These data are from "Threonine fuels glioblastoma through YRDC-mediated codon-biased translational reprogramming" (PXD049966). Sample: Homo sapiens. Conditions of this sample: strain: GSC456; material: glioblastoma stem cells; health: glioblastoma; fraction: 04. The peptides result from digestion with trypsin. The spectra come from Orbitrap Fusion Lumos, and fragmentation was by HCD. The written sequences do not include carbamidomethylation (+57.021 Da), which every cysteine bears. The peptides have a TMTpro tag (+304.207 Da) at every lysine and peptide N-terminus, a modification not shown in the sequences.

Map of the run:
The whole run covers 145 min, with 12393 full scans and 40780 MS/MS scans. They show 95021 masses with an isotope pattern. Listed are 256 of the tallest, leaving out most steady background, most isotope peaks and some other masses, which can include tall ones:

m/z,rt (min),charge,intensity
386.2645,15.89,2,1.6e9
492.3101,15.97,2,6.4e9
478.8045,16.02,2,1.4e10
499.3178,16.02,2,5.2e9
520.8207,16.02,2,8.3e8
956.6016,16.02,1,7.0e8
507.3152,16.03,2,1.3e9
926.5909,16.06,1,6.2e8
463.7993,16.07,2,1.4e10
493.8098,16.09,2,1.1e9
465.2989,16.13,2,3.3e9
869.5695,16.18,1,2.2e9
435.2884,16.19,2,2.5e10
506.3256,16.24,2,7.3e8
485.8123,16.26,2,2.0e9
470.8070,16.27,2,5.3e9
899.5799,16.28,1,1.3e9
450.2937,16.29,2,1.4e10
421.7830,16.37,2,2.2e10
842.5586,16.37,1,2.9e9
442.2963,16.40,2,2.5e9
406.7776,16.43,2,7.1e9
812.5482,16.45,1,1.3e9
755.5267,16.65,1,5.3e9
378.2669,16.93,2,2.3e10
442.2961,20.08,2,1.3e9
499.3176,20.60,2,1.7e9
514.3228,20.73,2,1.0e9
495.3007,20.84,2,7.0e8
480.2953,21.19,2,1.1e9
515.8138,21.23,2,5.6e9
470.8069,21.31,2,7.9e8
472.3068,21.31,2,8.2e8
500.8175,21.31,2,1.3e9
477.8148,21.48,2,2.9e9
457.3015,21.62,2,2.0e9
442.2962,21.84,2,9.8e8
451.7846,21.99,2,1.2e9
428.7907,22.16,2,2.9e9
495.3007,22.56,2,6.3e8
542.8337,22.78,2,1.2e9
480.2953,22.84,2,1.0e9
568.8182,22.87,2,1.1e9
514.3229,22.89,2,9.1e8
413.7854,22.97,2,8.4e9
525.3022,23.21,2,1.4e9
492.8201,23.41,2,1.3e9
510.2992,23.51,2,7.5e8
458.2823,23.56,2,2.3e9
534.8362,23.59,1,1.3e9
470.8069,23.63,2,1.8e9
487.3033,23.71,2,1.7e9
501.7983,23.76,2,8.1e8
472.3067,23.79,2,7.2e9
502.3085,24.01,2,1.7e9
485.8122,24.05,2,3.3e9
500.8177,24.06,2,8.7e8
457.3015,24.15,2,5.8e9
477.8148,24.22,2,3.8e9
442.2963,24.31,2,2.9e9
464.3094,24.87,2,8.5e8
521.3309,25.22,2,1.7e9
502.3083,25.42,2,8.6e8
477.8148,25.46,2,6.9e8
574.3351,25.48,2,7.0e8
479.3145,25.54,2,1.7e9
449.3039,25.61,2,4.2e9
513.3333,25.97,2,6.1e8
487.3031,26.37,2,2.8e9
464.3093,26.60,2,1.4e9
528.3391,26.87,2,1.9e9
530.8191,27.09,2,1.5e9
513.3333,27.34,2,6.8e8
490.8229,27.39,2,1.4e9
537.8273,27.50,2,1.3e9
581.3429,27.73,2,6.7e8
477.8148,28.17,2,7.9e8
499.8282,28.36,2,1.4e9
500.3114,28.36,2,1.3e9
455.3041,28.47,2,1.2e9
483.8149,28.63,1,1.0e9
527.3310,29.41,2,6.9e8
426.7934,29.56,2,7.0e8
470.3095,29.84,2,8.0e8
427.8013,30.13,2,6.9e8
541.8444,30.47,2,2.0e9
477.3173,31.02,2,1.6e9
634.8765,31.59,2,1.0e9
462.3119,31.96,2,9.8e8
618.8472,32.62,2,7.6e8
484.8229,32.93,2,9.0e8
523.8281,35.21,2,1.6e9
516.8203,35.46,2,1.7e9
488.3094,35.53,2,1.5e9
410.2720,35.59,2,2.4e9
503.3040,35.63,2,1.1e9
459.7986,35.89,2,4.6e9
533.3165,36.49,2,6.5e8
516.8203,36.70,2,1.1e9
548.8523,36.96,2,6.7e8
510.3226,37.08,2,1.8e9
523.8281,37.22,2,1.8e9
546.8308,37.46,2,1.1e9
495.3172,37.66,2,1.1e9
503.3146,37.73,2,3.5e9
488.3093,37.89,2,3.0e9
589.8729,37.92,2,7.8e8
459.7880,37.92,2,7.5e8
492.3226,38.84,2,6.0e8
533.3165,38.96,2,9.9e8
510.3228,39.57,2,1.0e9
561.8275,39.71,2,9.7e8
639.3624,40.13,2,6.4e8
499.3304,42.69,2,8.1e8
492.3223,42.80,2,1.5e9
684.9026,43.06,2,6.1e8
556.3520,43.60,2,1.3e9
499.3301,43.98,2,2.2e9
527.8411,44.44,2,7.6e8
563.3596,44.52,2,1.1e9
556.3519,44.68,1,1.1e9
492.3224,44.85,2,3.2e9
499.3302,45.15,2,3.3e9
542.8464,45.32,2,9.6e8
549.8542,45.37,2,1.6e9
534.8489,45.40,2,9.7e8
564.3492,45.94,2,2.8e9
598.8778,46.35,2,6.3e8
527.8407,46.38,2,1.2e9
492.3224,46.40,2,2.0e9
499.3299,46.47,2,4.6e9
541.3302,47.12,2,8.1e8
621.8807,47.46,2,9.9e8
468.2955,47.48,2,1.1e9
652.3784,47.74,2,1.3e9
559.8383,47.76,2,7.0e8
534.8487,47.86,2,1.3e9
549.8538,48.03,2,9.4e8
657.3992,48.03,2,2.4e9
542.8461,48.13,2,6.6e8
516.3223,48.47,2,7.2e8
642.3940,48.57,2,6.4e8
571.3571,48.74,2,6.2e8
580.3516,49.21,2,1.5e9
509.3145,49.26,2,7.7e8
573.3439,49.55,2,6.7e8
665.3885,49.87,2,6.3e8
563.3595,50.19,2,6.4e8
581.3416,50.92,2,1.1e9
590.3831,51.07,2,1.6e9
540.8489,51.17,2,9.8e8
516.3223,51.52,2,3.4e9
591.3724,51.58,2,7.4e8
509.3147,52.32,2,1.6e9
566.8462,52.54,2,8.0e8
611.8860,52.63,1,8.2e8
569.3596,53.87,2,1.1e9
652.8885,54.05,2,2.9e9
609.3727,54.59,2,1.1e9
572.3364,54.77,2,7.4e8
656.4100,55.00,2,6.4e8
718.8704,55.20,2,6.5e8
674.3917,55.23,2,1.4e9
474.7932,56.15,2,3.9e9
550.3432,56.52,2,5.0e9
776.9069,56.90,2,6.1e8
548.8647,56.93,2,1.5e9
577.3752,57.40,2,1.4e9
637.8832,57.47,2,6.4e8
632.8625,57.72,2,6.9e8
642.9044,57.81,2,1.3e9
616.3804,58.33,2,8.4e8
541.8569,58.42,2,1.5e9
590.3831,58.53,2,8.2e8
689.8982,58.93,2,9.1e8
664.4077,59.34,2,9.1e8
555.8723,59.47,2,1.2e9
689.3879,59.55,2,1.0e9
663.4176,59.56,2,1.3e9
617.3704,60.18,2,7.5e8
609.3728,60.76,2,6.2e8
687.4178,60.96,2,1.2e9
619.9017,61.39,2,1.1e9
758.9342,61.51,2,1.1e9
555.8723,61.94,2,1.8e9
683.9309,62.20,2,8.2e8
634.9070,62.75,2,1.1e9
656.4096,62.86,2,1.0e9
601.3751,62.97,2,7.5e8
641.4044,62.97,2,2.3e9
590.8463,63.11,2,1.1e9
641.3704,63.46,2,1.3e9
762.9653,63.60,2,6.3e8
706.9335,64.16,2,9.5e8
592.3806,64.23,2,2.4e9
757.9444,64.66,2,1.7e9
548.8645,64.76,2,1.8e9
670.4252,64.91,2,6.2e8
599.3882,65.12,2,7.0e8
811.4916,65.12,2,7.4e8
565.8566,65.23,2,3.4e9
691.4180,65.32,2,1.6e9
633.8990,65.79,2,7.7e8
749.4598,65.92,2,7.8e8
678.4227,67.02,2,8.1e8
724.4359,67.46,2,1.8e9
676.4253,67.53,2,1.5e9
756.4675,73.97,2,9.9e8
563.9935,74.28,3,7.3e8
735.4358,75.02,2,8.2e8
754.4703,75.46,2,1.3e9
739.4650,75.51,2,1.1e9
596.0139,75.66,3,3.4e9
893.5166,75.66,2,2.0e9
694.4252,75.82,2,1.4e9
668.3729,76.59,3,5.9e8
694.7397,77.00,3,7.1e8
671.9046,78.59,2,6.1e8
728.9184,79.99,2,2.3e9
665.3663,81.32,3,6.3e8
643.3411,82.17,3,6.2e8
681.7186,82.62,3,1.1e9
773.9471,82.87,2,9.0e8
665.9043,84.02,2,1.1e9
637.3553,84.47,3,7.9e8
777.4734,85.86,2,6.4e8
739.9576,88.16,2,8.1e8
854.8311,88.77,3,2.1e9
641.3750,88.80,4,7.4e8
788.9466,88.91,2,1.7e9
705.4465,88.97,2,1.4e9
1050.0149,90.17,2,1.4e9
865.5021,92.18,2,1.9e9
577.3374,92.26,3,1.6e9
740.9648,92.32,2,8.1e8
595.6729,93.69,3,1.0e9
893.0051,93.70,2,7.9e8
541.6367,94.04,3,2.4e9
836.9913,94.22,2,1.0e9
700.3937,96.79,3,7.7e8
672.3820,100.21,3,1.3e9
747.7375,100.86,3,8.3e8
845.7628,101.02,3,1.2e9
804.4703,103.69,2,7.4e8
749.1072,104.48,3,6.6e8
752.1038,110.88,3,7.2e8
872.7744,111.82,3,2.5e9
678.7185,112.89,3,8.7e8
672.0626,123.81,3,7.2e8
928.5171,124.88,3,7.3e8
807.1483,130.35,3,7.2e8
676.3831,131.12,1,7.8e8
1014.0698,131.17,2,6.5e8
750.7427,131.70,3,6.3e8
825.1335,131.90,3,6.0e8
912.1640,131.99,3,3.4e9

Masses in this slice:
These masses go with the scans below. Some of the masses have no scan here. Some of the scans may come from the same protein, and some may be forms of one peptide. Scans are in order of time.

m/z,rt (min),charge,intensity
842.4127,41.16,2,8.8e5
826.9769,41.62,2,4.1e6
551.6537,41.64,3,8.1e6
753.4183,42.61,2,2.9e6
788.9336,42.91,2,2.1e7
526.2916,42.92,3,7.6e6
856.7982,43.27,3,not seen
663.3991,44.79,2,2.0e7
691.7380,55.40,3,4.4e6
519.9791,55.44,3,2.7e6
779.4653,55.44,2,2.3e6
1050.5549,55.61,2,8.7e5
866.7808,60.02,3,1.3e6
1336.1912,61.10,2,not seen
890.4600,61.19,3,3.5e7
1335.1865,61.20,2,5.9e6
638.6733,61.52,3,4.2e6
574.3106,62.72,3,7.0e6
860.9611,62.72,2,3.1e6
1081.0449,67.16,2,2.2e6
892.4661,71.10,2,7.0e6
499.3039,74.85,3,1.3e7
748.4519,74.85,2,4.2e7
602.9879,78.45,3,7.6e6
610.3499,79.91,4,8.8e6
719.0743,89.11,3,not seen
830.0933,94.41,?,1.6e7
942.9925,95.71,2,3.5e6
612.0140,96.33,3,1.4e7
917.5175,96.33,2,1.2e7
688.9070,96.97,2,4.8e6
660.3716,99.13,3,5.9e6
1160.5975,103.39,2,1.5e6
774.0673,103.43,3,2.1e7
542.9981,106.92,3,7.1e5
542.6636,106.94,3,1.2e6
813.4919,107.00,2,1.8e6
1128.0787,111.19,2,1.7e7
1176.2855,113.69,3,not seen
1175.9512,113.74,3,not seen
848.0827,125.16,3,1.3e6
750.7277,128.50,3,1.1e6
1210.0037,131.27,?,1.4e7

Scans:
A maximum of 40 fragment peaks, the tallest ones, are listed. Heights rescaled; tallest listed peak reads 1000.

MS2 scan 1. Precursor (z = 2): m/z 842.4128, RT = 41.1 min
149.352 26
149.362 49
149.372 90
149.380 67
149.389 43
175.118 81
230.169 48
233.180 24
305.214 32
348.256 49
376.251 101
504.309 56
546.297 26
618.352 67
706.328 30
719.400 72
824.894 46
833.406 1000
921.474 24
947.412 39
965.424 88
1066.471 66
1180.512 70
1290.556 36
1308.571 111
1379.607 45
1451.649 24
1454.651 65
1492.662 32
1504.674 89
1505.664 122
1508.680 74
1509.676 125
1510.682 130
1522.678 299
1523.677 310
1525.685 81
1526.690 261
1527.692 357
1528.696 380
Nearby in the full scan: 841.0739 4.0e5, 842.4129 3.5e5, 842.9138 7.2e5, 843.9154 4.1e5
Rank 1: AQNTW(+15.99)GCGNSLR
Reliability: 90%
Fragment matches: {"y1 +R": 175.118, "y5": 546.297, "y6 +C": 706.328, "y8 +W(+15.99)G": 965.424, "y9 +T": 1066.471, "y10 +N": 1180.512, "y11 +Q": 1308.571, "b1 +A": 376.251, "b2 +Q": 504.309, "b3 +N": 618.352, "b4 +T": 719.400, "b5 +W(+15.99)": 921.474, "y8-H2O": 947.412, "y11-H2O": 1290.556, "a1": 348.256, "p-H2O^2": 833.406, "cleaved tag": 305.214}

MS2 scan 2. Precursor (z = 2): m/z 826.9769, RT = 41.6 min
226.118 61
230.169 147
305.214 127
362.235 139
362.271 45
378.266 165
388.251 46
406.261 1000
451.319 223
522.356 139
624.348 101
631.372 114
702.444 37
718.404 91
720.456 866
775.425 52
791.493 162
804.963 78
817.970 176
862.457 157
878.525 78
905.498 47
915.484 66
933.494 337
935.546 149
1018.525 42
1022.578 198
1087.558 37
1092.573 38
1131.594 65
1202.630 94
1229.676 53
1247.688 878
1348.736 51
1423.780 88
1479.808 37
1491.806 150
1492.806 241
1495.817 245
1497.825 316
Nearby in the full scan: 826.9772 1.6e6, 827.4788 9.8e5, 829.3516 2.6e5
Rank 1: TPQSGSAPTAK
Reliability: 99%
Fragment matches: {"y1 +K": 451.319, "y2 +A": 522.356, "y4 +PT": 720.456, "y5 +A": 791.493, "y6 +S": 878.525, "y7 +G": 935.546, "y8 +S": 1022.578, "y10 +PQ": 1247.688, "y10^2": 624.348, "b1 +T": 406.261, "b3 +PQ": 631.372, "b4 +S": 718.404, "b5 +G": 775.425, "b6 +S": 862.457, "b7 +A": 933.494, "b9 +PT": 1131.594, "b10 +A": 1202.630, "y4-H2O": 702.444, "y10-H2O": 1229.676, "b7-H2O": 915.484, "a1": 378.266, "a7": 905.498, "p-H2O^2": 817.970, "PQ internal": 226.118, "cleaved tag": 305.214}

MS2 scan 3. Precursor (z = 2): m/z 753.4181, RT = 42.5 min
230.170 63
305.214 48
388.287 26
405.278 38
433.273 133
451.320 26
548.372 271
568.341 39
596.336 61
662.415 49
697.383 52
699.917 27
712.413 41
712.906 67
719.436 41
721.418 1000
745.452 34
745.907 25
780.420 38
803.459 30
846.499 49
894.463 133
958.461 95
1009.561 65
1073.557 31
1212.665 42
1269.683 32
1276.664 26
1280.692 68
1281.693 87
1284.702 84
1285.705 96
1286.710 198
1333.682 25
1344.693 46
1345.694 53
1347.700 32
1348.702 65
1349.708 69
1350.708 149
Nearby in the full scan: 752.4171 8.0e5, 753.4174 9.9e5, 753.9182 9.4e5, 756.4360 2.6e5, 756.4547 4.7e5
Rank 1: QYTM(+15.99)NPK
Reliability: 99%
Fragment matches: {"y1 +K": 451.320, "y2 +P": 548.372, "y3 +N": 662.415, "y6 +YTM(+15.99)": 1073.557, "b1 +Q": 433.273, "b2 +Y": 596.336, "b3 +T": 697.383, "b5 +M(+15.99)N": 958.461, "y4-CH4SO": 745.452, "y5-CH4SO": 846.499, "y6-CH4SO": 1009.561, "b4-CH4SO": 780.420, "b5-CH4SO": 894.463, "a1": 405.278, "a2": 568.341, "p-CH4SO^2": 721.418, "cleaved tag": 305.214}

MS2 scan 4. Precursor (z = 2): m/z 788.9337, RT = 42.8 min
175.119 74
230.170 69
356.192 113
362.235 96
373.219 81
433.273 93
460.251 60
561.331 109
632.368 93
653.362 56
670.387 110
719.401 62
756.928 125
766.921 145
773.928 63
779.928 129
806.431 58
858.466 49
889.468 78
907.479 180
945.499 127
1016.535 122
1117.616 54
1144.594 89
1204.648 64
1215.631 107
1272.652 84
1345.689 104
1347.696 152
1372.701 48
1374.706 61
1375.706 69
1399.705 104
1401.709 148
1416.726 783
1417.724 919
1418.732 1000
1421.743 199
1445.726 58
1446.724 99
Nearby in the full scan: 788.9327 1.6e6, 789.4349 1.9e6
Rank 1: GAQASSTPLSPTR
Reliability: 99%
Fragment matches: {"y1 +R": 175.119, "y3 +PT": 373.219, "y4 +S": 460.251, "y6 +PL": 670.387, "y8 +ST": 858.466, "y9 +S": 945.499, "y10 +A": 1016.535, "y11 +Q": 1144.594, "y12 +A": 1215.631, "b1 +G": 362.235, "b2 +A": 433.273, "b3 +Q": 561.331, "b4 +A": 632.368, "b5 +S": 719.401, "b6 +S": 806.431, "b7 +T": 907.479, "b9 +PL": 1117.616, "b10 +S": 1204.648, "y3-NH3": 356.192, "y6-NH3": 653.362, "b7-H2O": 889.468, "p-H2O^2": 779.928}

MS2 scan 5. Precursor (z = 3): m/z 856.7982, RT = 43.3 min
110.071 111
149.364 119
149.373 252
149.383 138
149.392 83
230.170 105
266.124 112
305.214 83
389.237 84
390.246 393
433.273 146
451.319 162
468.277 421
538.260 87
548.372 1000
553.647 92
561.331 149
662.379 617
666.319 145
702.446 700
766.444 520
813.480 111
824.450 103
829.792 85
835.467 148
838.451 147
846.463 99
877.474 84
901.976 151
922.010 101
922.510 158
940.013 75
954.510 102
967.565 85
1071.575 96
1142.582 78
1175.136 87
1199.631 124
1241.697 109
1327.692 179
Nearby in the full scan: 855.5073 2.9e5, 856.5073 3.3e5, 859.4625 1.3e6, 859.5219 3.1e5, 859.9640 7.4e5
Rank 1: QQTPPSQQQPLHQPAM(+15.99)K
Reliability: 99%
Fragment matches: {"y1 +K": 451.319, "y4 +PAM(+15.99)": 766.444, "y8": 1241.697, "b1 +Q": 433.273, "b2 +Q": 561.331, "b3 +T": 662.379, "b7": 1071.575, "b8 +Q": 1199.631, "b9 +Q": 1327.692, "b13^2": 901.976, "y4-CH4SO": 702.446, "y5-NH3": 877.474, "y6-CH4SO": 967.565, "p-CH4SO^3": 835.467, "PPSQQ internal": 538.260, "PPSQQQ internal": 666.319, "imm(H)": 110.071, "cleaved tag": 305.214}

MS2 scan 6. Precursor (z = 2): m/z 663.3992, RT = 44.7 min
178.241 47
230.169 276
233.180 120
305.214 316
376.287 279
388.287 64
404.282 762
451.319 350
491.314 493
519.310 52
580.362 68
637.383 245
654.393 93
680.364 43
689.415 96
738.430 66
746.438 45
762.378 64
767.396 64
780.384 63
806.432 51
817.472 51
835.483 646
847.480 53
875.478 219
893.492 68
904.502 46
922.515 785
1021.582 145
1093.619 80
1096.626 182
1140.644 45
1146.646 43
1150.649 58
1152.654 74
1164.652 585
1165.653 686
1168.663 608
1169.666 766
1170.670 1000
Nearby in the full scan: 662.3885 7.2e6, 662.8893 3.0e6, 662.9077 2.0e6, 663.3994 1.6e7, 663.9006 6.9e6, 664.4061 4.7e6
Rank 1: VSPTGEK
Reliability: 99%
Fragment matches: {"y1 +K": 451.319, "y2 +E": 580.362, "y3 +G": 637.383, "y4 +T": 738.430, "y5 +P": 835.483, "y6 +S": 922.515, "b1 +V": 404.282, "b2 +S": 491.314, "b4 +PT": 689.415, "b5 +G": 746.438, "b6 +E": 875.478, "y5-H2O": 817.472, "y6-H2O": 904.502, "a1": 376.287, "a6": 847.480, "p-H2O^2": 654.393, "cleaved tag": 305.214}

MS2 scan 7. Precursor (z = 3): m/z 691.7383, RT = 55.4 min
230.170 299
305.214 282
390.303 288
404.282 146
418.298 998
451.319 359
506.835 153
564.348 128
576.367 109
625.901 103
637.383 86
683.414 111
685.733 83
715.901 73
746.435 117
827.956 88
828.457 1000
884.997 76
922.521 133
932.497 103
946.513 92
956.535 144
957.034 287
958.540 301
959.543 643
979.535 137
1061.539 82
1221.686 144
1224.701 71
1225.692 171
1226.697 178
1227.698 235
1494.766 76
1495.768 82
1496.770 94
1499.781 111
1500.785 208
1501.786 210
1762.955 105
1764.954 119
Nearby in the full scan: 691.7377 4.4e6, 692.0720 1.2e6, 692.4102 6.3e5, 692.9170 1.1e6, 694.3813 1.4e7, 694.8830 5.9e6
Rank 1: LPQTSDDEKK
Reliability: 99%
Fragment matches: {"y1 +K": 451.319, "y3^2 +EK": 506.835, "y4^2 +D": 564.348, "y7^2 +TSD": 715.901, "y9^2 +PQ": 828.457, "b1 +L": 418.298, "b6": 946.513, "b7 +D": 1061.539, "y5-H2O": 1224.701, "y5-NH3": 1225.692, "a1": 390.303, "p-H2O^3": 685.733, "cleaved tag": 305.214, "y5-NH3+i": 1226.697, "y5-NH3+2i": 1227.698}

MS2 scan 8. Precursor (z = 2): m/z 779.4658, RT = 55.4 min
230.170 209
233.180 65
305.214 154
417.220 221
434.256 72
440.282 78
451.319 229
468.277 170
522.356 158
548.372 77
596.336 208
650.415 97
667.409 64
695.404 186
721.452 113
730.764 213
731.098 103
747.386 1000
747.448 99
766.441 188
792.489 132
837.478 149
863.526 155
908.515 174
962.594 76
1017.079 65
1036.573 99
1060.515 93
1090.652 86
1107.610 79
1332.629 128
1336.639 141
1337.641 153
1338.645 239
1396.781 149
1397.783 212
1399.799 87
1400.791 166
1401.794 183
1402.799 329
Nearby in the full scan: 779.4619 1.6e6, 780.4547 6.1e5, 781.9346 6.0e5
Rank 1: YQVAAAQAK
Reliability: 99%
Fragment matches: {"y1 +K": 451.319, "y2 +A": 522.356, "y3 +Q": 650.415, "y4 +A": 721.452, "y5 +A": 792.489, "y6 +A": 863.526, "y7 +V": 962.594, "y8 +Q": 1090.652, "b1 +Y": 468.277, "b2 +Q": 596.336, "b3 +V": 695.404, "b4 +A": 766.441, "b5 +A": 837.478, "b6 +A": 908.515, "b7 +Q": 1036.573, "b8 +A": 1107.610, "a1": 440.282, "a3": 667.409, "cleaved tag": 305.214}

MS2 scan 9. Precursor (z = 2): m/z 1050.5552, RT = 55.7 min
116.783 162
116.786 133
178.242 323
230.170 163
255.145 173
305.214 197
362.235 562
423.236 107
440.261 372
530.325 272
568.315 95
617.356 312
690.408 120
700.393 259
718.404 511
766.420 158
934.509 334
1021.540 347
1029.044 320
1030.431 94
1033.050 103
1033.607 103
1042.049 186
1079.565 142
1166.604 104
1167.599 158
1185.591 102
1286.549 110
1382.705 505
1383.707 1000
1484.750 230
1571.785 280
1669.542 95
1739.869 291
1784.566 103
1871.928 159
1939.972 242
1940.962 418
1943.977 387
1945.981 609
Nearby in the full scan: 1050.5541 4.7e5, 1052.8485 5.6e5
Rank 1: GPASTPTYSPAPTQPAPR
Reliability: 99%
Fragment matches: {"y4": 440.261, "y5 +Q": 568.315, "y7 +PT": 766.420, "y9 +PA": 934.509, "y10 +S": 1021.540, "y13 +PTY": 1382.705, "b1 +G": 362.235, "b3 +PA": 530.325, "b4 +S": 617.356, "b5 +T": 718.404, "b8 +PTY": 1079.565, "b9 +S": 1166.604, "y2-NH3": 255.145, "y4-NH3": 423.236, "b5-H2O": 700.393, "a5": 690.408, "p-NH3^2": 1042.049, "cleaved tag": 305.214}

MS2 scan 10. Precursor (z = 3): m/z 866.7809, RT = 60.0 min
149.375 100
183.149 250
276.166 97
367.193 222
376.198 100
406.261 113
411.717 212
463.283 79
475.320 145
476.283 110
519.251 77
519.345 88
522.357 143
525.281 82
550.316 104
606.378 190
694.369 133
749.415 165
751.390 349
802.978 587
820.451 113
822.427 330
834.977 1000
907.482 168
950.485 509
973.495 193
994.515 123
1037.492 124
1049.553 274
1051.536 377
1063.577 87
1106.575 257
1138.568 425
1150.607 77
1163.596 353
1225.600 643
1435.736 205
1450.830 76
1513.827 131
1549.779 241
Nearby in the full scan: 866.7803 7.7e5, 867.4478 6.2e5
Rank 1: SASGSGAQVGGPISSGSSASSVTVTR
Reliability: 99%
Fragment matches: {"y2 +TR": 276.166, "y4 +TV": 476.283, "y7 +SSV": 749.415, "y8 +A": 820.451, "y9 +S": 907.482, "y10 +S": 994.515, "y11 +G": 1051.536, "y12 +S": 1138.568, "y13 +S": 1225.600, "y15 +PI": 1435.736, "y17 +GG": 1549.779, "b2 +SA": 463.283, "b3 +S": 550.316, "b5 +GS": 694.369, "b6 +G": 751.390, "b7 +A": 822.427, "b8 +Q": 950.485, "b9 +V": 1049.553, "b10 +G": 1106.575, "b11 +G": 1163.596}

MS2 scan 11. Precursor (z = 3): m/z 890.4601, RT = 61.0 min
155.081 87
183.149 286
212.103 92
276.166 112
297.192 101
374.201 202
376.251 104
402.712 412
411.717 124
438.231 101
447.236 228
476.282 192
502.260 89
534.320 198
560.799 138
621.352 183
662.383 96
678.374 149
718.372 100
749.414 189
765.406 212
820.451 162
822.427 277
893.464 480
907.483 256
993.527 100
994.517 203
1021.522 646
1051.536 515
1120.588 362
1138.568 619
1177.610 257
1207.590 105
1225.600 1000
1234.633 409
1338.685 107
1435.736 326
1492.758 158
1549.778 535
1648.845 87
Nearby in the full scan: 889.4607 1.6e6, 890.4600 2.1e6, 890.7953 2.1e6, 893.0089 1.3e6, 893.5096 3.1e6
Compared with scan 10, this peptide measures about 71.04 Da heavier. Recurring here: scan 10's y8, y9, y10, y11, y12, y13, y15 and y17. Shifted by that mass: that scan's b2 to 534.320 (b3 here), b3 to 621.352 (b4 here), b5 to 765.406 (b6 here), b6 to 822.427 (b7 here), b7 to 893.464 (b8 here).
Rank 1: ASASGSGAQVGGPISSGSSASSVTVTR
Reliability: 99%
Fragment matches: {"y2 +TR": 276.166, "y4 +TV": 476.282, "y6 +SV": 662.383, "y7 +S": 749.414, "y8 +A": 820.451, "y9 +S": 907.483, "y10 +S": 994.517, "y11 +G": 1051.536, "y12 +S": 1138.568, "y13 +S": 1225.600, "y14 +I": 1338.685, "y15 +P": 1435.736, "y15^2": 718.372, "y16 +G": 1492.758, "y17 +G": 1549.778, "y18 +V": 1648.845, "b1 +A": 376.251, "b3 +SA": 534.320, "b4 +S": 621.352, "b5 +G": 678.374, "b6 +S": 765.406, "b7 +G": 822.427, "b8 +A": 893.464, "b9 +Q": 1021.522, "b10 +V": 1120.588, "b11 +G": 1177.610, "b12 +G": 1234.633, "y13-H2O": 1207.590, "a9": 993.527, "GP internal": 155.081, "GGP internal": 212.103}

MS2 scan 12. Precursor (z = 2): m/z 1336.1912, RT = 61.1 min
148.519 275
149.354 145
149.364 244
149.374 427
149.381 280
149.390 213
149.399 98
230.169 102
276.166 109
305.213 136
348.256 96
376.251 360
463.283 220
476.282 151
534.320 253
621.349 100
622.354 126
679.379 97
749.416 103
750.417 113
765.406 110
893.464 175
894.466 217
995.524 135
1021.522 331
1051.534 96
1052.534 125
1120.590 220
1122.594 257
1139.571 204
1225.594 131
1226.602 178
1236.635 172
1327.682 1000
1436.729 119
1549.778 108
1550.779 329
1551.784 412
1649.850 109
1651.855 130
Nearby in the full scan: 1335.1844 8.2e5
Rank 1: ASASGSGAQVGGPISSGSSASSVTVTR at M+2
Reliability: 99%
Fragment matches: {"y2 +TR": 276.166, "y4 +TV": 476.282, "y7 +SSV": 749.416, "y11": 1051.534, "y13 +SS": 1225.594, "y17": 1549.778, "b1 +A": 376.251, "b2 +S": 463.283, "b3 +A": 534.320, "b4 +S": 621.349, "b6 +GS": 765.406, "b8 +GA": 893.464, "b9 +Q": 1021.522, "b10 +V": 1120.590, "a1": 348.256, "cleaved tag": 305.213, "b4+i": 622.354, "y7+i": 750.417, "b8+i": 894.466, "y11+i": 1052.534, "y13+i": 1226.602, "y17+i": 1550.779, "y17+2i": 1551.784}

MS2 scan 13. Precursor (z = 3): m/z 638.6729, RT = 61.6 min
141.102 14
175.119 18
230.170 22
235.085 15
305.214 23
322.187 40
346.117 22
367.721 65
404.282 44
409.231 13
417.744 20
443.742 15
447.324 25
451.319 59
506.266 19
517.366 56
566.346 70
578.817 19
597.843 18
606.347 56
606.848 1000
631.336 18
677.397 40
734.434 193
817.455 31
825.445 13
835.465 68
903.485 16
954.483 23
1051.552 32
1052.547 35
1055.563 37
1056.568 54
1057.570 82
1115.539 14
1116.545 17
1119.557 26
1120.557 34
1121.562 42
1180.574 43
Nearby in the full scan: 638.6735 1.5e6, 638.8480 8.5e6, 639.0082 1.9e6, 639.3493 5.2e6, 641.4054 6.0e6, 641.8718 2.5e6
Rank 1: VLCGTCGQPADK
Reliability: 99%
Fragment matches: {"y1 +K": 451.319, "y2 +D": 566.346, "y4 +PA": 734.434, "y4^2": 367.721, "b1 +V": 404.282, "b2 +L": 517.366, "b3 +C": 677.397, "b5 +GT": 835.465, "b8 +CGQ": 1180.574, "b5-H2O": 817.455, "CGQ internal": 346.117, "cleaved tag": 305.214}

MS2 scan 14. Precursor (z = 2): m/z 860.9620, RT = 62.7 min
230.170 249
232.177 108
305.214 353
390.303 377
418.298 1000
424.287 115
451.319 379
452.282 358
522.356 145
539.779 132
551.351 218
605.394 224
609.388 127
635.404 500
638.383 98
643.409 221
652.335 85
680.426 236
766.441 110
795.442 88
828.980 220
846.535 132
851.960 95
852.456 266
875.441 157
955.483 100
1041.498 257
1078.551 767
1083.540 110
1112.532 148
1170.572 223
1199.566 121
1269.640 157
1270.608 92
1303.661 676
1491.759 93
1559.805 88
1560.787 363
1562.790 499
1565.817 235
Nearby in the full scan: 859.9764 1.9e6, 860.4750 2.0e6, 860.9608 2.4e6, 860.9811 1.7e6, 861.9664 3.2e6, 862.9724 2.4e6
Rank 1: FVSGACDASAK
Reliability: 99%
Fragment matches: {"y1 +K": 451.319, "y2 +A": 522.356, "y3 +S": 609.388, "y4 +A": 680.426, "y6 +CD": 955.483, "y8 +GA": 1083.540, "y9 +S": 1170.572, "y10 +V": 1269.640, "b1 +F": 452.282, "b2 +V": 551.351, "b3 +S": 638.383, "b5 +GA": 766.441, "b7 +CD": 1041.498, "b8 +A": 1112.532, "b9 +S": 1199.566, "b10 +A": 1270.608, "a1": 424.287, "p-H2O^2": 851.960, "p-NH3^2": 852.456, "cleaved tag": 305.214}

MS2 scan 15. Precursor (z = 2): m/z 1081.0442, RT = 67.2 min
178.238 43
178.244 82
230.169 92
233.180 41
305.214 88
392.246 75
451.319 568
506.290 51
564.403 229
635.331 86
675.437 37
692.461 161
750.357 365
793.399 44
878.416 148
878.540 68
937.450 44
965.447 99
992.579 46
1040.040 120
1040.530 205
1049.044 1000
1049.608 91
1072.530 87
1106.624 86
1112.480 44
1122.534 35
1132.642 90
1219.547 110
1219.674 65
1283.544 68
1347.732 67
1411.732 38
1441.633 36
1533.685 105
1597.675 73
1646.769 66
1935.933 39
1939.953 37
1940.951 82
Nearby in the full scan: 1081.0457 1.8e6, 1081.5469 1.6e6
Rank 1: SNEDQSM(+15.99)GNWQIK
Reliability: 99%
Fragment matches: {"y1 +K": 451.319, "y2 +I": 564.403, "y3 +Q": 692.461, "y4 +W": 878.540, "y5 +N": 992.579, "y6 +G": 1049.608, "y9 +QSM(+15.99)": 1411.732, "b1 +S": 392.246, "b2 +N": 506.290, "b3 +E": 635.331, "b4 +D": 750.357, "b5 +Q": 878.416, "b6 +S": 965.447, "b7 +M(+15.99)": 1112.480, "b9 +GN": 1283.544, "b11 +WQ": 1597.675, "y3-NH3": 675.437, "y7-CH4SO": 1132.642, "y8-CH4SO": 1219.674, "y9-CH4SO": 1347.732, "b9-CH4SO": 1219.547, "b11-CH4SO": 1533.685, "b12-CH4SO": 1646.769, "a6": 937.450, "p-CH4SO^2": 1049.044, "p-NH3^2": 1072.530, "cleaved tag": 305.214}

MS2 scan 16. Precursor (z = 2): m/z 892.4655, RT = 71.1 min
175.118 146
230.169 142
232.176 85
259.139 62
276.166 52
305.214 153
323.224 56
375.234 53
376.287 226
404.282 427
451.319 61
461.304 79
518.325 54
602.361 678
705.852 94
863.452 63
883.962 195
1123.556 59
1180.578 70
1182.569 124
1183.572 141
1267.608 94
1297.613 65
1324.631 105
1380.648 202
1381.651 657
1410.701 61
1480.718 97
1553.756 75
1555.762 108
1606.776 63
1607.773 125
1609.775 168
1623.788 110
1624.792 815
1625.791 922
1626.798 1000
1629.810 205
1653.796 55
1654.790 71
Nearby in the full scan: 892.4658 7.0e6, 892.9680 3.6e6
Rank 1: VGGSGGGSFGDNLVTR
Reliability: 99%
Fragment matches: {"y1 +R": 175.118, "y2 +T": 276.166, "y3 +V": 375.234, "y5 +NL": 602.361, "y15": 1380.648, "b1 +V": 404.282, "b2 +G": 461.304, "b3 +G": 518.325, "b8": 863.452, "b11 +FGD": 1182.569, "y2-NH3": 259.139, "a1": 376.287, "cleaved tag": 305.214, "b11+i": 1183.572}

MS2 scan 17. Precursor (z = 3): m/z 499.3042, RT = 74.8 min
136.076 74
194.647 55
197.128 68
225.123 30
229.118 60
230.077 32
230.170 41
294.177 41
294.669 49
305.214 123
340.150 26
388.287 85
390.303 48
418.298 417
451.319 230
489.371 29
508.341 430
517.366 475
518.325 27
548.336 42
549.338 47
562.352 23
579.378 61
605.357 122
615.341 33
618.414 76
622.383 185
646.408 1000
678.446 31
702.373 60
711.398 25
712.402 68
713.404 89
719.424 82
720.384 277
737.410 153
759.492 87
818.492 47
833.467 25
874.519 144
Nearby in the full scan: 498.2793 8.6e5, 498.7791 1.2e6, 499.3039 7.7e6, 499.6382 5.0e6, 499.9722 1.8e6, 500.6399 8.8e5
Rank 1: LVEIDNGK
Reliability: 99%
Fragment matches: {"y1 +K": 451.319, "y2 +G": 508.341, "y3 +N": 622.383, "y4 +D": 737.410, "b1 +L": 418.298, "b2 +V": 517.366, "b3 +E": 646.408, "b4 +I": 759.492, "b5 +D": 874.519, "y3-NH3": 605.357, "y4-NH3": 720.384, "y5-NH3": 833.467, "a1": 390.303, "a2": 489.371, "a3": 618.414, "VE internal": 229.118, "DN internal": 230.077, "cleaved tag": 305.214}

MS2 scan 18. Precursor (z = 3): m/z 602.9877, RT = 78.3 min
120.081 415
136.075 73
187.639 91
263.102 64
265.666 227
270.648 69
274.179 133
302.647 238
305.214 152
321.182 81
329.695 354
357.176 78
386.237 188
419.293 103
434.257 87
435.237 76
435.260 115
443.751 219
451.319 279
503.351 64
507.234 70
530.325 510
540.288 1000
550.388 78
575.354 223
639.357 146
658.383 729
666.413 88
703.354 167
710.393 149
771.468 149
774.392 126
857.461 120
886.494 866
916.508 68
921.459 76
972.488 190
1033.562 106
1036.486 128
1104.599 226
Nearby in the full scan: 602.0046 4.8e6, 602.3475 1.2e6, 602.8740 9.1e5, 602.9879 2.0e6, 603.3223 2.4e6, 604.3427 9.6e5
Rank 1: PQQIDFAVPANM(+15.99)R
Reliability: 99%
Fragment matches: {"y4": 507.234, "y5^2 +P": 302.647, "y6 +V": 703.354, "y7 +A": 774.392, "y8 +F": 921.459, "y9 +D": 1036.486, "b2 +PQ": 530.325, "b3 +Q": 658.383, "b4 +I": 771.468, "b5 +D": 886.494, "b6 +F": 1033.562, "b7 +A": 1104.599, "y5-CH4SO": 540.288, "y5-CH4SO^2": 270.648, "y6-CH4SO": 639.357, "y7-CH4SO": 710.393, "y8-CH4SO": 857.461, "y9-CH4SO": 972.488, "DF internal": 263.102, "QID internal": 357.176, "imm(F)": 120.081, "cleaved tag": 305.214}

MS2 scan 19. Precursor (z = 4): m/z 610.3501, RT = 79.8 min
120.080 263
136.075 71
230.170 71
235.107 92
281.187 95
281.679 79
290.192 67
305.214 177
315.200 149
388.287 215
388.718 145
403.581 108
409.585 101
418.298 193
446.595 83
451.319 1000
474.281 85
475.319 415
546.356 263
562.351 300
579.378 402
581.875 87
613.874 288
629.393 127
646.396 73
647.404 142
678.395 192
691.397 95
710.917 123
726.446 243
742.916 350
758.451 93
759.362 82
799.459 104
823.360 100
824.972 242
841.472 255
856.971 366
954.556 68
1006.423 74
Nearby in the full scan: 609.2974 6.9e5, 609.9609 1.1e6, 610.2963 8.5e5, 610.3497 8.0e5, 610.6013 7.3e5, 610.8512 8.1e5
Rank 1: LQTM(+15.99)KEELDFQK
Reliability: 99%
Fragment matches: {"y1 +K": 451.319, "y2 +Q": 579.378, "y2^2": 290.192, "y3 +F": 726.446, "y4 +D": 841.472, "y5 +L": 954.556, "b1 +L": 418.298, "b2 +Q": 546.356, "b3 +T": 647.404, "b5^2 +M(+15.99)K": 613.874, "b6^2 +E": 678.395, "b7^2 +E": 742.916, "b8^2 +L": 799.459, "b9^2 +D": 856.971, "y2-NH3": 562.351, "y2-NH3^2": 281.679, "b3-H2O": 629.393, "KEE internal": 691.397, "imm(F)": 120.080, "cleaved tag": 305.214}

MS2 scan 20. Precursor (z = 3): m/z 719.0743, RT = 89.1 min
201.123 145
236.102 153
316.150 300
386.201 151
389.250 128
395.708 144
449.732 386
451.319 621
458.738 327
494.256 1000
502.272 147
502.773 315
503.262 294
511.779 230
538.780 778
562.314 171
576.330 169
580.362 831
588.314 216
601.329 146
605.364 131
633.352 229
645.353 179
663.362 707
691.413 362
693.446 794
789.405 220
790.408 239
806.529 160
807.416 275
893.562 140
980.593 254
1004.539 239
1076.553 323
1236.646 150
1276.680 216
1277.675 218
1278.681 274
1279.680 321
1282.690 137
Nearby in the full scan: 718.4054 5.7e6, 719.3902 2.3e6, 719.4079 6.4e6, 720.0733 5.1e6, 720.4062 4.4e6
Rank 1: AEASPSSAAVSSLIEK
Reliability: 99%
Fragment matches: {"y1 +K": 451.319, "y2 +E": 580.362, "y3 +I": 693.446, "y4 +L": 806.529, "y5 +S": 893.562, "y6 +S": 980.593, "b3 +AEA": 576.330, "b4 +S": 663.362, "b9": 1076.553, "b4-H2O": 645.353}

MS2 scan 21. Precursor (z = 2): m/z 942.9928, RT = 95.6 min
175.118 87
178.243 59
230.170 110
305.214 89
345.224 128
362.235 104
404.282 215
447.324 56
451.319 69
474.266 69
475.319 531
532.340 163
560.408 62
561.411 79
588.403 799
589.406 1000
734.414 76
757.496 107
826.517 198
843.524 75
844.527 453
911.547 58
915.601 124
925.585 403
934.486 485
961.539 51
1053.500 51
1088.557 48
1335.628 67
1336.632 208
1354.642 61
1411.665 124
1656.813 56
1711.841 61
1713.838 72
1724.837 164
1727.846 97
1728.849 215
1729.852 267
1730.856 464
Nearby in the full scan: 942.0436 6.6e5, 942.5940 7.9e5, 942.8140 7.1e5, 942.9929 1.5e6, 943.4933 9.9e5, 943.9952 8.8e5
Rank 1: GLGW(+15.99)VQFSSEEGLR
Reliability: 90%
Fragment matches: {"y1 +R": 175.118, "y3 +GL": 345.224, "y4 +E": 474.266, "b1 +G": 362.235, "b2 +L": 475.319, "b3 +G": 532.340, "b4 +W(+15.99)": 734.414, "b6 +VQ": 961.539, "y11-H2O": 1335.628, "a2": 447.324, "cleaved tag": 305.214}

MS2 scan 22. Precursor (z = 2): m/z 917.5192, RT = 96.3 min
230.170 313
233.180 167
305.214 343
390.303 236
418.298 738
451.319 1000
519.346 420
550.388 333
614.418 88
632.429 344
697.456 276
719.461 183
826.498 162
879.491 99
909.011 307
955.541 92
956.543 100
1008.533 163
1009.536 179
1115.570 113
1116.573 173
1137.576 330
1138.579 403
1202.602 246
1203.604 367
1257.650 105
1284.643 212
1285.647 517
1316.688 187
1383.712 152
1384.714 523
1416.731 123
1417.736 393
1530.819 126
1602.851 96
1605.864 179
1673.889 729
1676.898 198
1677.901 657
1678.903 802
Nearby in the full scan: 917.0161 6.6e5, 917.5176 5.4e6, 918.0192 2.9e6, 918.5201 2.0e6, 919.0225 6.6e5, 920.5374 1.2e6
Rank 1: LTLSCEEFVK
Reliability: 99%
Fragment matches: {"y1 +K": 451.319, "y2 +V": 550.388, "y3 +F": 697.456, "y4 +E": 826.498, "y5 +E": 955.541, "y6 +C": 1115.570, "y7 +S": 1202.602, "y9 +TL": 1416.731, "b1 +L": 418.298, "b2 +T": 519.346, "b3 +L": 632.429, "b4 +S": 719.461, "b5 +C": 879.491, "b6 +E": 1008.533, "b7 +E": 1137.576, "b8 +F": 1284.643, "b9 +V": 1383.712, "b3-H2O": 614.418, "a1": 390.303, "p-NH3^2": 909.011, "cleaved tag": 305.214, "y5+i": 956.543, "b6+i": 1009.536, "b7+i": 1138.579}

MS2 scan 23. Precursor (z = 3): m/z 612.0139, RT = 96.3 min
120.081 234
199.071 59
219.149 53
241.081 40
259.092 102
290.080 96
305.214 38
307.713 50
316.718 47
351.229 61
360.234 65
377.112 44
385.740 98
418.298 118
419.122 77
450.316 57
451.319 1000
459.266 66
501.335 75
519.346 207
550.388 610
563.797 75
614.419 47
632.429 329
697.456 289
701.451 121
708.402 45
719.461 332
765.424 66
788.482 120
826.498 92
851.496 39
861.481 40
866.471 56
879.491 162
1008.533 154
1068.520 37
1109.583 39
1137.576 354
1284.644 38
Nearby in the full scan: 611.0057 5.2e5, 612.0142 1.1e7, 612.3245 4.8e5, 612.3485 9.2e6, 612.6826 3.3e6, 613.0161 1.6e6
The same neutral mass as scan 22, in a different charge state and at about the same time. Shared peaks include scan 22's b5, b6, b7, b8, y1, y2, y3 and y4.
Rank 1: LTLSCEEFVK
Reliability: 99%
Fragment matches: {"y1 +K": 451.319, "y2 +V": 550.388, "y3 +F": 697.456, "y4 +E": 826.498, "b1 +L": 418.298, "b2 +T": 519.346, "b3 +L": 632.429, "b4 +S": 719.461, "b5 +C": 879.491, "b6 +E": 1008.533, "b7 +E": 1137.576, "b8 +F": 1284.644, "b2-H2O": 501.335, "b3-H2O": 614.419, "b4-H2O": 701.451, "b5-H2O": 861.481, "a5": 851.496, "a7": 1109.583, "EE-H2O internal": 241.081, "EE internal": 259.092, "CE internal": 290.080, "SCE internal": 377.112, "CEE internal": 419.122, "imm(F)": 120.081, "cleaved tag": 305.214}

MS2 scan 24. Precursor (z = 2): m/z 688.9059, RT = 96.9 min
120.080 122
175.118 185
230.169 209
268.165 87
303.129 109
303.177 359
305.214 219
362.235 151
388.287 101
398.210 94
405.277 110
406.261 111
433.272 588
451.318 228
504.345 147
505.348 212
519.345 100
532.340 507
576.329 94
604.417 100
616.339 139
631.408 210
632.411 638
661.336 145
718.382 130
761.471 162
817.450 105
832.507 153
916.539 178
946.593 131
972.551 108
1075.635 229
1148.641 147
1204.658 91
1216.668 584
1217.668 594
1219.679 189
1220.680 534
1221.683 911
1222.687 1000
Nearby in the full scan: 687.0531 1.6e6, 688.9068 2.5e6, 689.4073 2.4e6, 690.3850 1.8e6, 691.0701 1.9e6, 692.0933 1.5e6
Rank 1: TLLEALEQR
Reliability: 90%
Fragment matches: {"y1 +R": 175.118, "y2 +Q": 303.177, "y5 +ALE": 616.339, "b1 +T": 406.261, "b2 +L": 519.345, "b4 +LE": 761.471, "b5 +A": 832.507, "cleaved tag": 305.214}

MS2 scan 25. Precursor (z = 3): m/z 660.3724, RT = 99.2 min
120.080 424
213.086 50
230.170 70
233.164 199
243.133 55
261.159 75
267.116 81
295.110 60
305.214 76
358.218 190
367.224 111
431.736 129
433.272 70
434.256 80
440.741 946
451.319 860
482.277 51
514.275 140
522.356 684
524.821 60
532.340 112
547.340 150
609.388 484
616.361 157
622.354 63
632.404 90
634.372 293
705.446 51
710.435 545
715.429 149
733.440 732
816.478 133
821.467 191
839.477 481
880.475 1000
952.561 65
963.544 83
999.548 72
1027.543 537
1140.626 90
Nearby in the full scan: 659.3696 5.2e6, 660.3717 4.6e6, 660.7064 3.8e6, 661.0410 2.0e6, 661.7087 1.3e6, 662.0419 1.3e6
Rank 1: ELSVM(+15.99)FIETSAK
Reliability: 99%
Fragment matches: {"y1 +K": 451.319, "y2 +A": 522.356, "y3 +S": 609.388, "y4 +T": 710.435, "y5 +E": 839.477, "y6 +I": 952.561, "b1 +E": 434.256, "b2 +L": 547.340, "b3 +S": 634.372, "b4 +V": 733.440, "b5 +M(+15.99)": 880.475, "b6 +F": 1027.543, "b7 +I": 1140.626, "y5-H2O": 821.467, "b3-H2O": 616.361, "b4-H2O": 715.429, "b5-CH4SO": 816.478, "b6-CH4SO": 963.544, "a4": 705.446, "a6": 999.548, "FI-CO internal": 233.164, "IE internal": 243.133, "FI internal": 261.159, "M(+15.99)F-CO internal": 267.116, "M(+15.99)F internal": 295.110, "imm(F)": 120.080, "cleaved tag": 305.214}

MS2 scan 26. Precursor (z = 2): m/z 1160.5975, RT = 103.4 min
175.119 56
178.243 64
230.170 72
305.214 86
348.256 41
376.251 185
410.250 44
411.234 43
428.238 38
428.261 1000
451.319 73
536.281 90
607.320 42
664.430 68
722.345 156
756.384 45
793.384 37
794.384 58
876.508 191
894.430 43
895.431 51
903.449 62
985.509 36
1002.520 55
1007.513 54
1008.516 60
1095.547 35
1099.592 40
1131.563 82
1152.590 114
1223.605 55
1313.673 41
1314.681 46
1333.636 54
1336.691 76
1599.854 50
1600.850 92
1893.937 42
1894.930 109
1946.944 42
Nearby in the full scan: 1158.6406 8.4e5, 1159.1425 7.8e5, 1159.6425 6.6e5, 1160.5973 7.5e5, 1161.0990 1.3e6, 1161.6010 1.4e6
Rank 1: ACADATLSQITNNIDPVGR
Reliability: 99%
Fragment matches: {"y1 +R": 175.119, "y4 +PVG": 428.261, "y9": 985.509, "y12 +SQI": 1313.673, "b1 +A": 376.251, "b2 +C": 536.281, "b3 +A": 607.320, "b4 +D": 722.345, "b5 +A": 793.384, "b6 +T": 894.430, "b7 +L": 1007.513, "y4-H2O": 410.250, "y4-NH3": 411.234, "a1": 348.256, "cleaved tag": 305.214, "b7+i": 1008.516, "y12+i": 1314.681}

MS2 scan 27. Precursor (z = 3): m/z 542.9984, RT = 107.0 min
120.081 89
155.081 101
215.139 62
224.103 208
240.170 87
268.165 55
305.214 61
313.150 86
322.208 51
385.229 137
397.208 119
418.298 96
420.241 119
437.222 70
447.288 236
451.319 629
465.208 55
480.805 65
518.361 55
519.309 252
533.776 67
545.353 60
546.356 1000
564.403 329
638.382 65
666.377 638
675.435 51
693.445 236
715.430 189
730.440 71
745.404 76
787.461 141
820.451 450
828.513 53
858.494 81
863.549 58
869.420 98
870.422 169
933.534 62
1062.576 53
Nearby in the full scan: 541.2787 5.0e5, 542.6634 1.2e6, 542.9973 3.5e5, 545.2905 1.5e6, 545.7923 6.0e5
Rank 1: DVFPGIELK at M+1
Reliability: 99%
Fragment matches: {"y1 +K": 451.319, "y2 +L": 564.403, "y3 +E": 693.445, "y5 +GI": 863.549, "y6^2 +P": 480.805, "b1 +D": 420.241, "b2 +V": 519.309, "b3 +F": 666.377, "b5 +PG": 820.451, "b6 +I": 933.534, "b7 +E": 1062.576, "y3-H2O": 675.435, "a3": 638.382, "PG internal": 155.081, "PGI internal": 268.165, "PGIE internal": 397.208, "imm(F)": 120.081, "cleaved tag": 305.214}

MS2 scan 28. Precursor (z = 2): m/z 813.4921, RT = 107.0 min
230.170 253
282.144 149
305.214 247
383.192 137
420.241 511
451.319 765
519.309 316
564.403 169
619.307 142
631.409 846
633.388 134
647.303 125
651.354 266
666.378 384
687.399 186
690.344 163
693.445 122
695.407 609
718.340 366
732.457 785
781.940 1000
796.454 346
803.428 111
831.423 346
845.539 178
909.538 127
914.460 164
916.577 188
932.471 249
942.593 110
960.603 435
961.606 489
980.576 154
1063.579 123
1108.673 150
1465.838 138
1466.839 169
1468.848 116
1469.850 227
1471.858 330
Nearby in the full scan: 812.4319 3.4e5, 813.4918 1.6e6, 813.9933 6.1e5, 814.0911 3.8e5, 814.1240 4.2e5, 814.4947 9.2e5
Rank 1: DVFPGIELK
Reliability: 99%
Fragment matches: {"y1 +K": 451.319, "y2 +L": 564.403, "y3 +E": 693.445, "y6 +PGI": 960.603, "b1 +D": 420.241, "b2 +V": 519.309, "b3 +F": 666.378, "y5-H2O": 845.539, "y6-H2O": 942.593, "cleaved tag": 305.214, "y6+i": 961.606}

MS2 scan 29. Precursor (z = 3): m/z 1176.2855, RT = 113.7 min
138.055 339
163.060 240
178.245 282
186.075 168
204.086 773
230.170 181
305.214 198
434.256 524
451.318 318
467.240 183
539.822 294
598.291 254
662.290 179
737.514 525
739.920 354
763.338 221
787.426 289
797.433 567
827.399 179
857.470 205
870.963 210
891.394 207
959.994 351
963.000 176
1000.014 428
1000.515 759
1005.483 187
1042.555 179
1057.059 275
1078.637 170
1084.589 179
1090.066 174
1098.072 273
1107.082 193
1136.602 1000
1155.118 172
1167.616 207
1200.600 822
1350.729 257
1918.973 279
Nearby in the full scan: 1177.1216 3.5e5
Rank 1: KPEDLTADDFSNGLTLPVIQTPDM(+15.99)QR at M+1
Reliability: 90%
Fragment matches: {"y5": 662.290, "y6 +T": 763.338, "y7 +Q": 891.394, "y10 +PVI": 1200.600, "b1 +K": 737.514, "b4 +PED": 1078.637, "b4^2": 539.822, "b8^2": 739.920, "b9^2 +D": 797.433, "b10^2 +F": 870.963, "b13^2 +SNG": 1000.014, "b15^2 +LT": 1107.082, "y5-CH4SO": 598.291, "y7-CH4SO": 827.399, "y10-CH4SO": 1136.602, "y12-CH4SO": 1350.729, "b15-H2O^2": 1098.072, "b16-NH3^2": 1155.118, "cleaved tag": 305.214, "b13^2+i": 1000.515}

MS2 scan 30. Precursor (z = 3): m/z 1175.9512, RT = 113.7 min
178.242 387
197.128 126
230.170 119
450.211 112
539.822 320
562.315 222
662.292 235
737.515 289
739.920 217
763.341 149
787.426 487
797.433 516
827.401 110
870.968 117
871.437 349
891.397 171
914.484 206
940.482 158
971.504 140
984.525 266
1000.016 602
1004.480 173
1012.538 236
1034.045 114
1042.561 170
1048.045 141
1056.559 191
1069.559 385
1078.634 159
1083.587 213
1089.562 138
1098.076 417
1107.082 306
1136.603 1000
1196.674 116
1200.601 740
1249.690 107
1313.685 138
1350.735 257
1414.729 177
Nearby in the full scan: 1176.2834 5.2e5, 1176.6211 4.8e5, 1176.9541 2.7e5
Rank 1: KPEDLTADDFSNGLTLPVIQTPDM(+15.99)QR
Reliability: 99%
Fragment matches: {"y3 +M(+15.99)QR": 450.211, "y5 +PD": 662.292, "y6 +T": 763.341, "y7 +Q": 891.397, "y8 +I": 1004.480, "y10 +PV": 1200.601, "y11 +L": 1313.685, "y12 +T": 1414.729, "b1 +K": 737.515, "b4 +PED": 1078.634, "b4^2": 539.822, "b8^2": 739.920, "b9^2 +D": 797.433, "b10^2 +F": 870.968, "b11^2 +S": 914.484, "b12^2 +N": 971.504, "b13^2 +G": 1000.016, "b14^2 +L": 1056.559, "b15^2 +T": 1107.082, "y7-CH4SO": 827.401, "y8-CH4SO": 940.482, "y10-CH4SO": 1136.603, "y11-CH4SO": 1249.690, "y12-CH4SO": 1350.735, "b14-NH3^2": 1048.045, "b15-H2O^2": 1098.076, "PV internal": 197.128}

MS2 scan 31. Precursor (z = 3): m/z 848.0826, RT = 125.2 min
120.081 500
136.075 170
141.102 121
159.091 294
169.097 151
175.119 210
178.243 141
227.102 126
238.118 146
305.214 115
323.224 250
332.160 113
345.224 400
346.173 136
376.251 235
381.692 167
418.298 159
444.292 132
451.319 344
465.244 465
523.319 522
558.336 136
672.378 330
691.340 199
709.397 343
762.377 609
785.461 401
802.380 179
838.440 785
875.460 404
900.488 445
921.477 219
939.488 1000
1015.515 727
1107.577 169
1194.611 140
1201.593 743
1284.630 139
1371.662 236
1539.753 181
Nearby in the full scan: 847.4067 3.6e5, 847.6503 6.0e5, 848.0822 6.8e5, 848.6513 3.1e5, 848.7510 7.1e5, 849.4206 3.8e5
Rank 1: AFWETPASM(+15.99)WDDINNVGLR
Reliability: 99%
Fragment matches: {"y1 +R": 175.119, "y3 +GL": 345.224, "y4 +V": 444.292, "y5 +N": 558.336, "y6 +N": 672.378, "y7 +I": 785.461, "y8 +D": 900.488, "y9 +D": 1015.515, "y10 +W": 1201.593, "y14^2": 802.380, "b1 +A": 376.251, "b2 +F": 523.319, "b3 +W": 709.397, "b4 +E": 838.440, "b5 +T": 939.488, "b7 +PA": 1107.577, "b8 +S": 1194.611, "y11-CH4SO": 1284.630, "y12-CH4SO": 1371.662, "y14-CH4SO": 1539.753, "b5-H2O": 921.477, "PA-CO internal": 141.102, "PA internal": 169.097, "imm(F)": 120.081, "imm(W)": 159.091, "cleaved tag": 305.214}

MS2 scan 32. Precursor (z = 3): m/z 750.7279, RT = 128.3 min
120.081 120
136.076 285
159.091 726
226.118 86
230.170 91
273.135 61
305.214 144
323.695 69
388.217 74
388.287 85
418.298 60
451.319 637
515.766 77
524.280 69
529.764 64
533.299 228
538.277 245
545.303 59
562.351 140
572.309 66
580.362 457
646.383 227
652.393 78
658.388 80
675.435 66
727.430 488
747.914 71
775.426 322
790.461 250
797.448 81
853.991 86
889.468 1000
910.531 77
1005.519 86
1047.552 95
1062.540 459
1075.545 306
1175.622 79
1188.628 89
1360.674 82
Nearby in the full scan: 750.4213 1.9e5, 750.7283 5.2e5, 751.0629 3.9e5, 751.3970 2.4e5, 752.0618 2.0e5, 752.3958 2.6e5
Rank 1: NNLENWIGDYFEK
Reliability: 99%
Fragment matches: {"y1 +K": 451.319, "y2 +E": 580.362, "y3 +F": 727.430, "y5 +DY": 1005.519, "y6 +G": 1062.540, "y7 +I": 1175.622, "b2 +NN": 533.299, "b3 +L": 646.383, "b4 +E": 775.426, "b5 +N": 889.468, "b6 +W": 1075.545, "b7 +I": 1188.628, "b9 +GD": 1360.674, "y2-H2O": 562.351, "a6": 1047.552, "imm(F)": 120.081, "imm(Y)": 136.076, "imm(W)": 159.091, "cleaved tag": 305.214}

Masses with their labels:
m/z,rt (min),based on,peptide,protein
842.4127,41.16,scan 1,AQNTW(+15.99)GCGNSLR,LMNA
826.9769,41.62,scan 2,TPQSGSAPTAK,CC2D1A
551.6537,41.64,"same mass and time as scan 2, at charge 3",TPQSGSAPTAK,CC2D1A
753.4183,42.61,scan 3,QYTM(+15.99)NPK,DYNC2H1
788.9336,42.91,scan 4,GAQASSTPLSPTR,LMNA
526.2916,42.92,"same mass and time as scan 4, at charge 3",GAQASSTPLSPTR,LMNA
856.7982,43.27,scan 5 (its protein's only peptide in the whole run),QQTPPSQQQPLHQPAM(+15.99)K,TNRC6A (rests on one peptide)
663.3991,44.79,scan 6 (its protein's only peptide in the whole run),VSPTGEK,NDUFS6 (rests on one peptide)
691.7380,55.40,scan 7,LPQTSDDEKK,SLIRP
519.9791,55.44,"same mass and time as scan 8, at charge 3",YQVAAAQAK,CC2D1A
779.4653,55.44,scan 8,YQVAAAQAK,CC2D1A
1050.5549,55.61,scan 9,GPASTPTYSPAPTQPAPR,CC2D1A
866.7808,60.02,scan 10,SASGSGAQVGGPISSGSSASSVTVTR,LMNA
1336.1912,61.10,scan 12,ASASGSGAQVGGPISSGSSASSVTVTR at M+2,LMNA
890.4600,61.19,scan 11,ASASGSGAQVGGPISSGSSASSVTVTR,LMNA
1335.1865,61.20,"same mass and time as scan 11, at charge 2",ASASGSGAQVGGPISSGSSASSVTVTR,LMNA
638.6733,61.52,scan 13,VLCGTCGQPADK,LMNA
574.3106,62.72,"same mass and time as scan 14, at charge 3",FVSGACDASAK,GNB1
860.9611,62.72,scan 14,FVSGACDASAK,GNB1
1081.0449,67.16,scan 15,SNEDQSM(+15.99)GNWQIK,LMNA
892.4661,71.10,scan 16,VGGSGGGSFGDNLVTR,LMNA
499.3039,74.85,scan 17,LVEIDNGK,LMNA
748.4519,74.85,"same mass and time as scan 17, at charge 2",LVEIDNGK,LMNA
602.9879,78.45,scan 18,PQQIDFAVPANM(+15.99)R,ETHE1
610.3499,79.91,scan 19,LQTM(+15.99)KEELDFQK,LMNA
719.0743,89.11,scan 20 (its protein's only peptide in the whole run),AEASPSSAAVSSLIEK,FGD1 (rests on one peptide)
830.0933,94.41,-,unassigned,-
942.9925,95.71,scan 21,GLGW(+15.99)VQFSSEEGLR,SLIRP
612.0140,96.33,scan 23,LTLSCEEFVK,ETHE1
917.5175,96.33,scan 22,LTLSCEEFVK,ETHE1
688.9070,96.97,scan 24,TLLEALEQR,CC2D1A
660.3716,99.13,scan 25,ELSVM(+15.99)FIETSAK,RAB6B
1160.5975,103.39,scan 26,ACADATLSQITNNIDPVGR,GNB1
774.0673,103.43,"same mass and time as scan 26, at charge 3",ACADATLSQITNNIDPVGR,GNB1
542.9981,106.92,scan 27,DVFPGIELK at M+1,DYNC2H1
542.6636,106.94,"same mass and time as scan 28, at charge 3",DVFPGIELK,DYNC2H1
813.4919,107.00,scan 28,DVFPGIELK,DYNC2H1
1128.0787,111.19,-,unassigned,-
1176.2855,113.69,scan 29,KPEDLTADDFSNGLTLPVIQTPDM(+15.99)QR at M+1,DYNC2H1
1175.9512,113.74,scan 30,KPEDLTADDFSNGLTLPVIQTPDM(+15.99)QR,DYNC2H1
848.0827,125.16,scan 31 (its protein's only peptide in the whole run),AFWETPASM(+15.99)WDDINNVGLR,DHRS1 (rests on one peptide)
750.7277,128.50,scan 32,NNLENWIGDYFEK,DYNC2H1
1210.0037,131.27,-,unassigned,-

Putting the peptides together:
- Scans 1, 4, 10, 11, 12, 13, 15, 16, 17 and 19: 9 peptides of Prelamin-A/C (LMNA, P02545). These scans cover residues 13-25, 197-208, 226-233, 458-470, 516-527, 586-624 and 629-644 of its 664 residues.
- Scans 2, 8, 9 and 24: 4 peptides of Coiled-coil and C2 domain-containing protein 1A (CC2D1A, Q6P1N0). These scans cover residues 200-217, 347-355, 359-367 and 470-480 of its 951 residues.
- Scans 3, 27, 28, 29, 30 and 32: 4 peptides of Cytoplasmic dynein 2 heavy chain 1 (DYNC2H1, Q8NCM8). These scans cover residues 1924-1932, 2005-2011, 2139-2151 and 2245-2270 of its 4307 residues.
- Scans 7 and 21: 2 peptides of SRA stem-loop-interacting RNA-binding protein, mitochondrial (SLIRP, Q9GZT3). These scans cover residues 61-74 and 98-107 of its 109 residues.
- Scans 14 and 26: 2 peptides of Guanine nucleotide-binding protein G(I)/G(S)/G(T) subunit beta-1 (GNB1, P62873). These scans cover residues 24-42 and 199-209 of its 340 residues.
- Scans 18, 22 and 23: 2 peptides of Persulfide dioxygenase ETHE1, mitochondrial (ETHE1, O95571). These scans cover residues 215-224 and 234-246 of its 254 residues.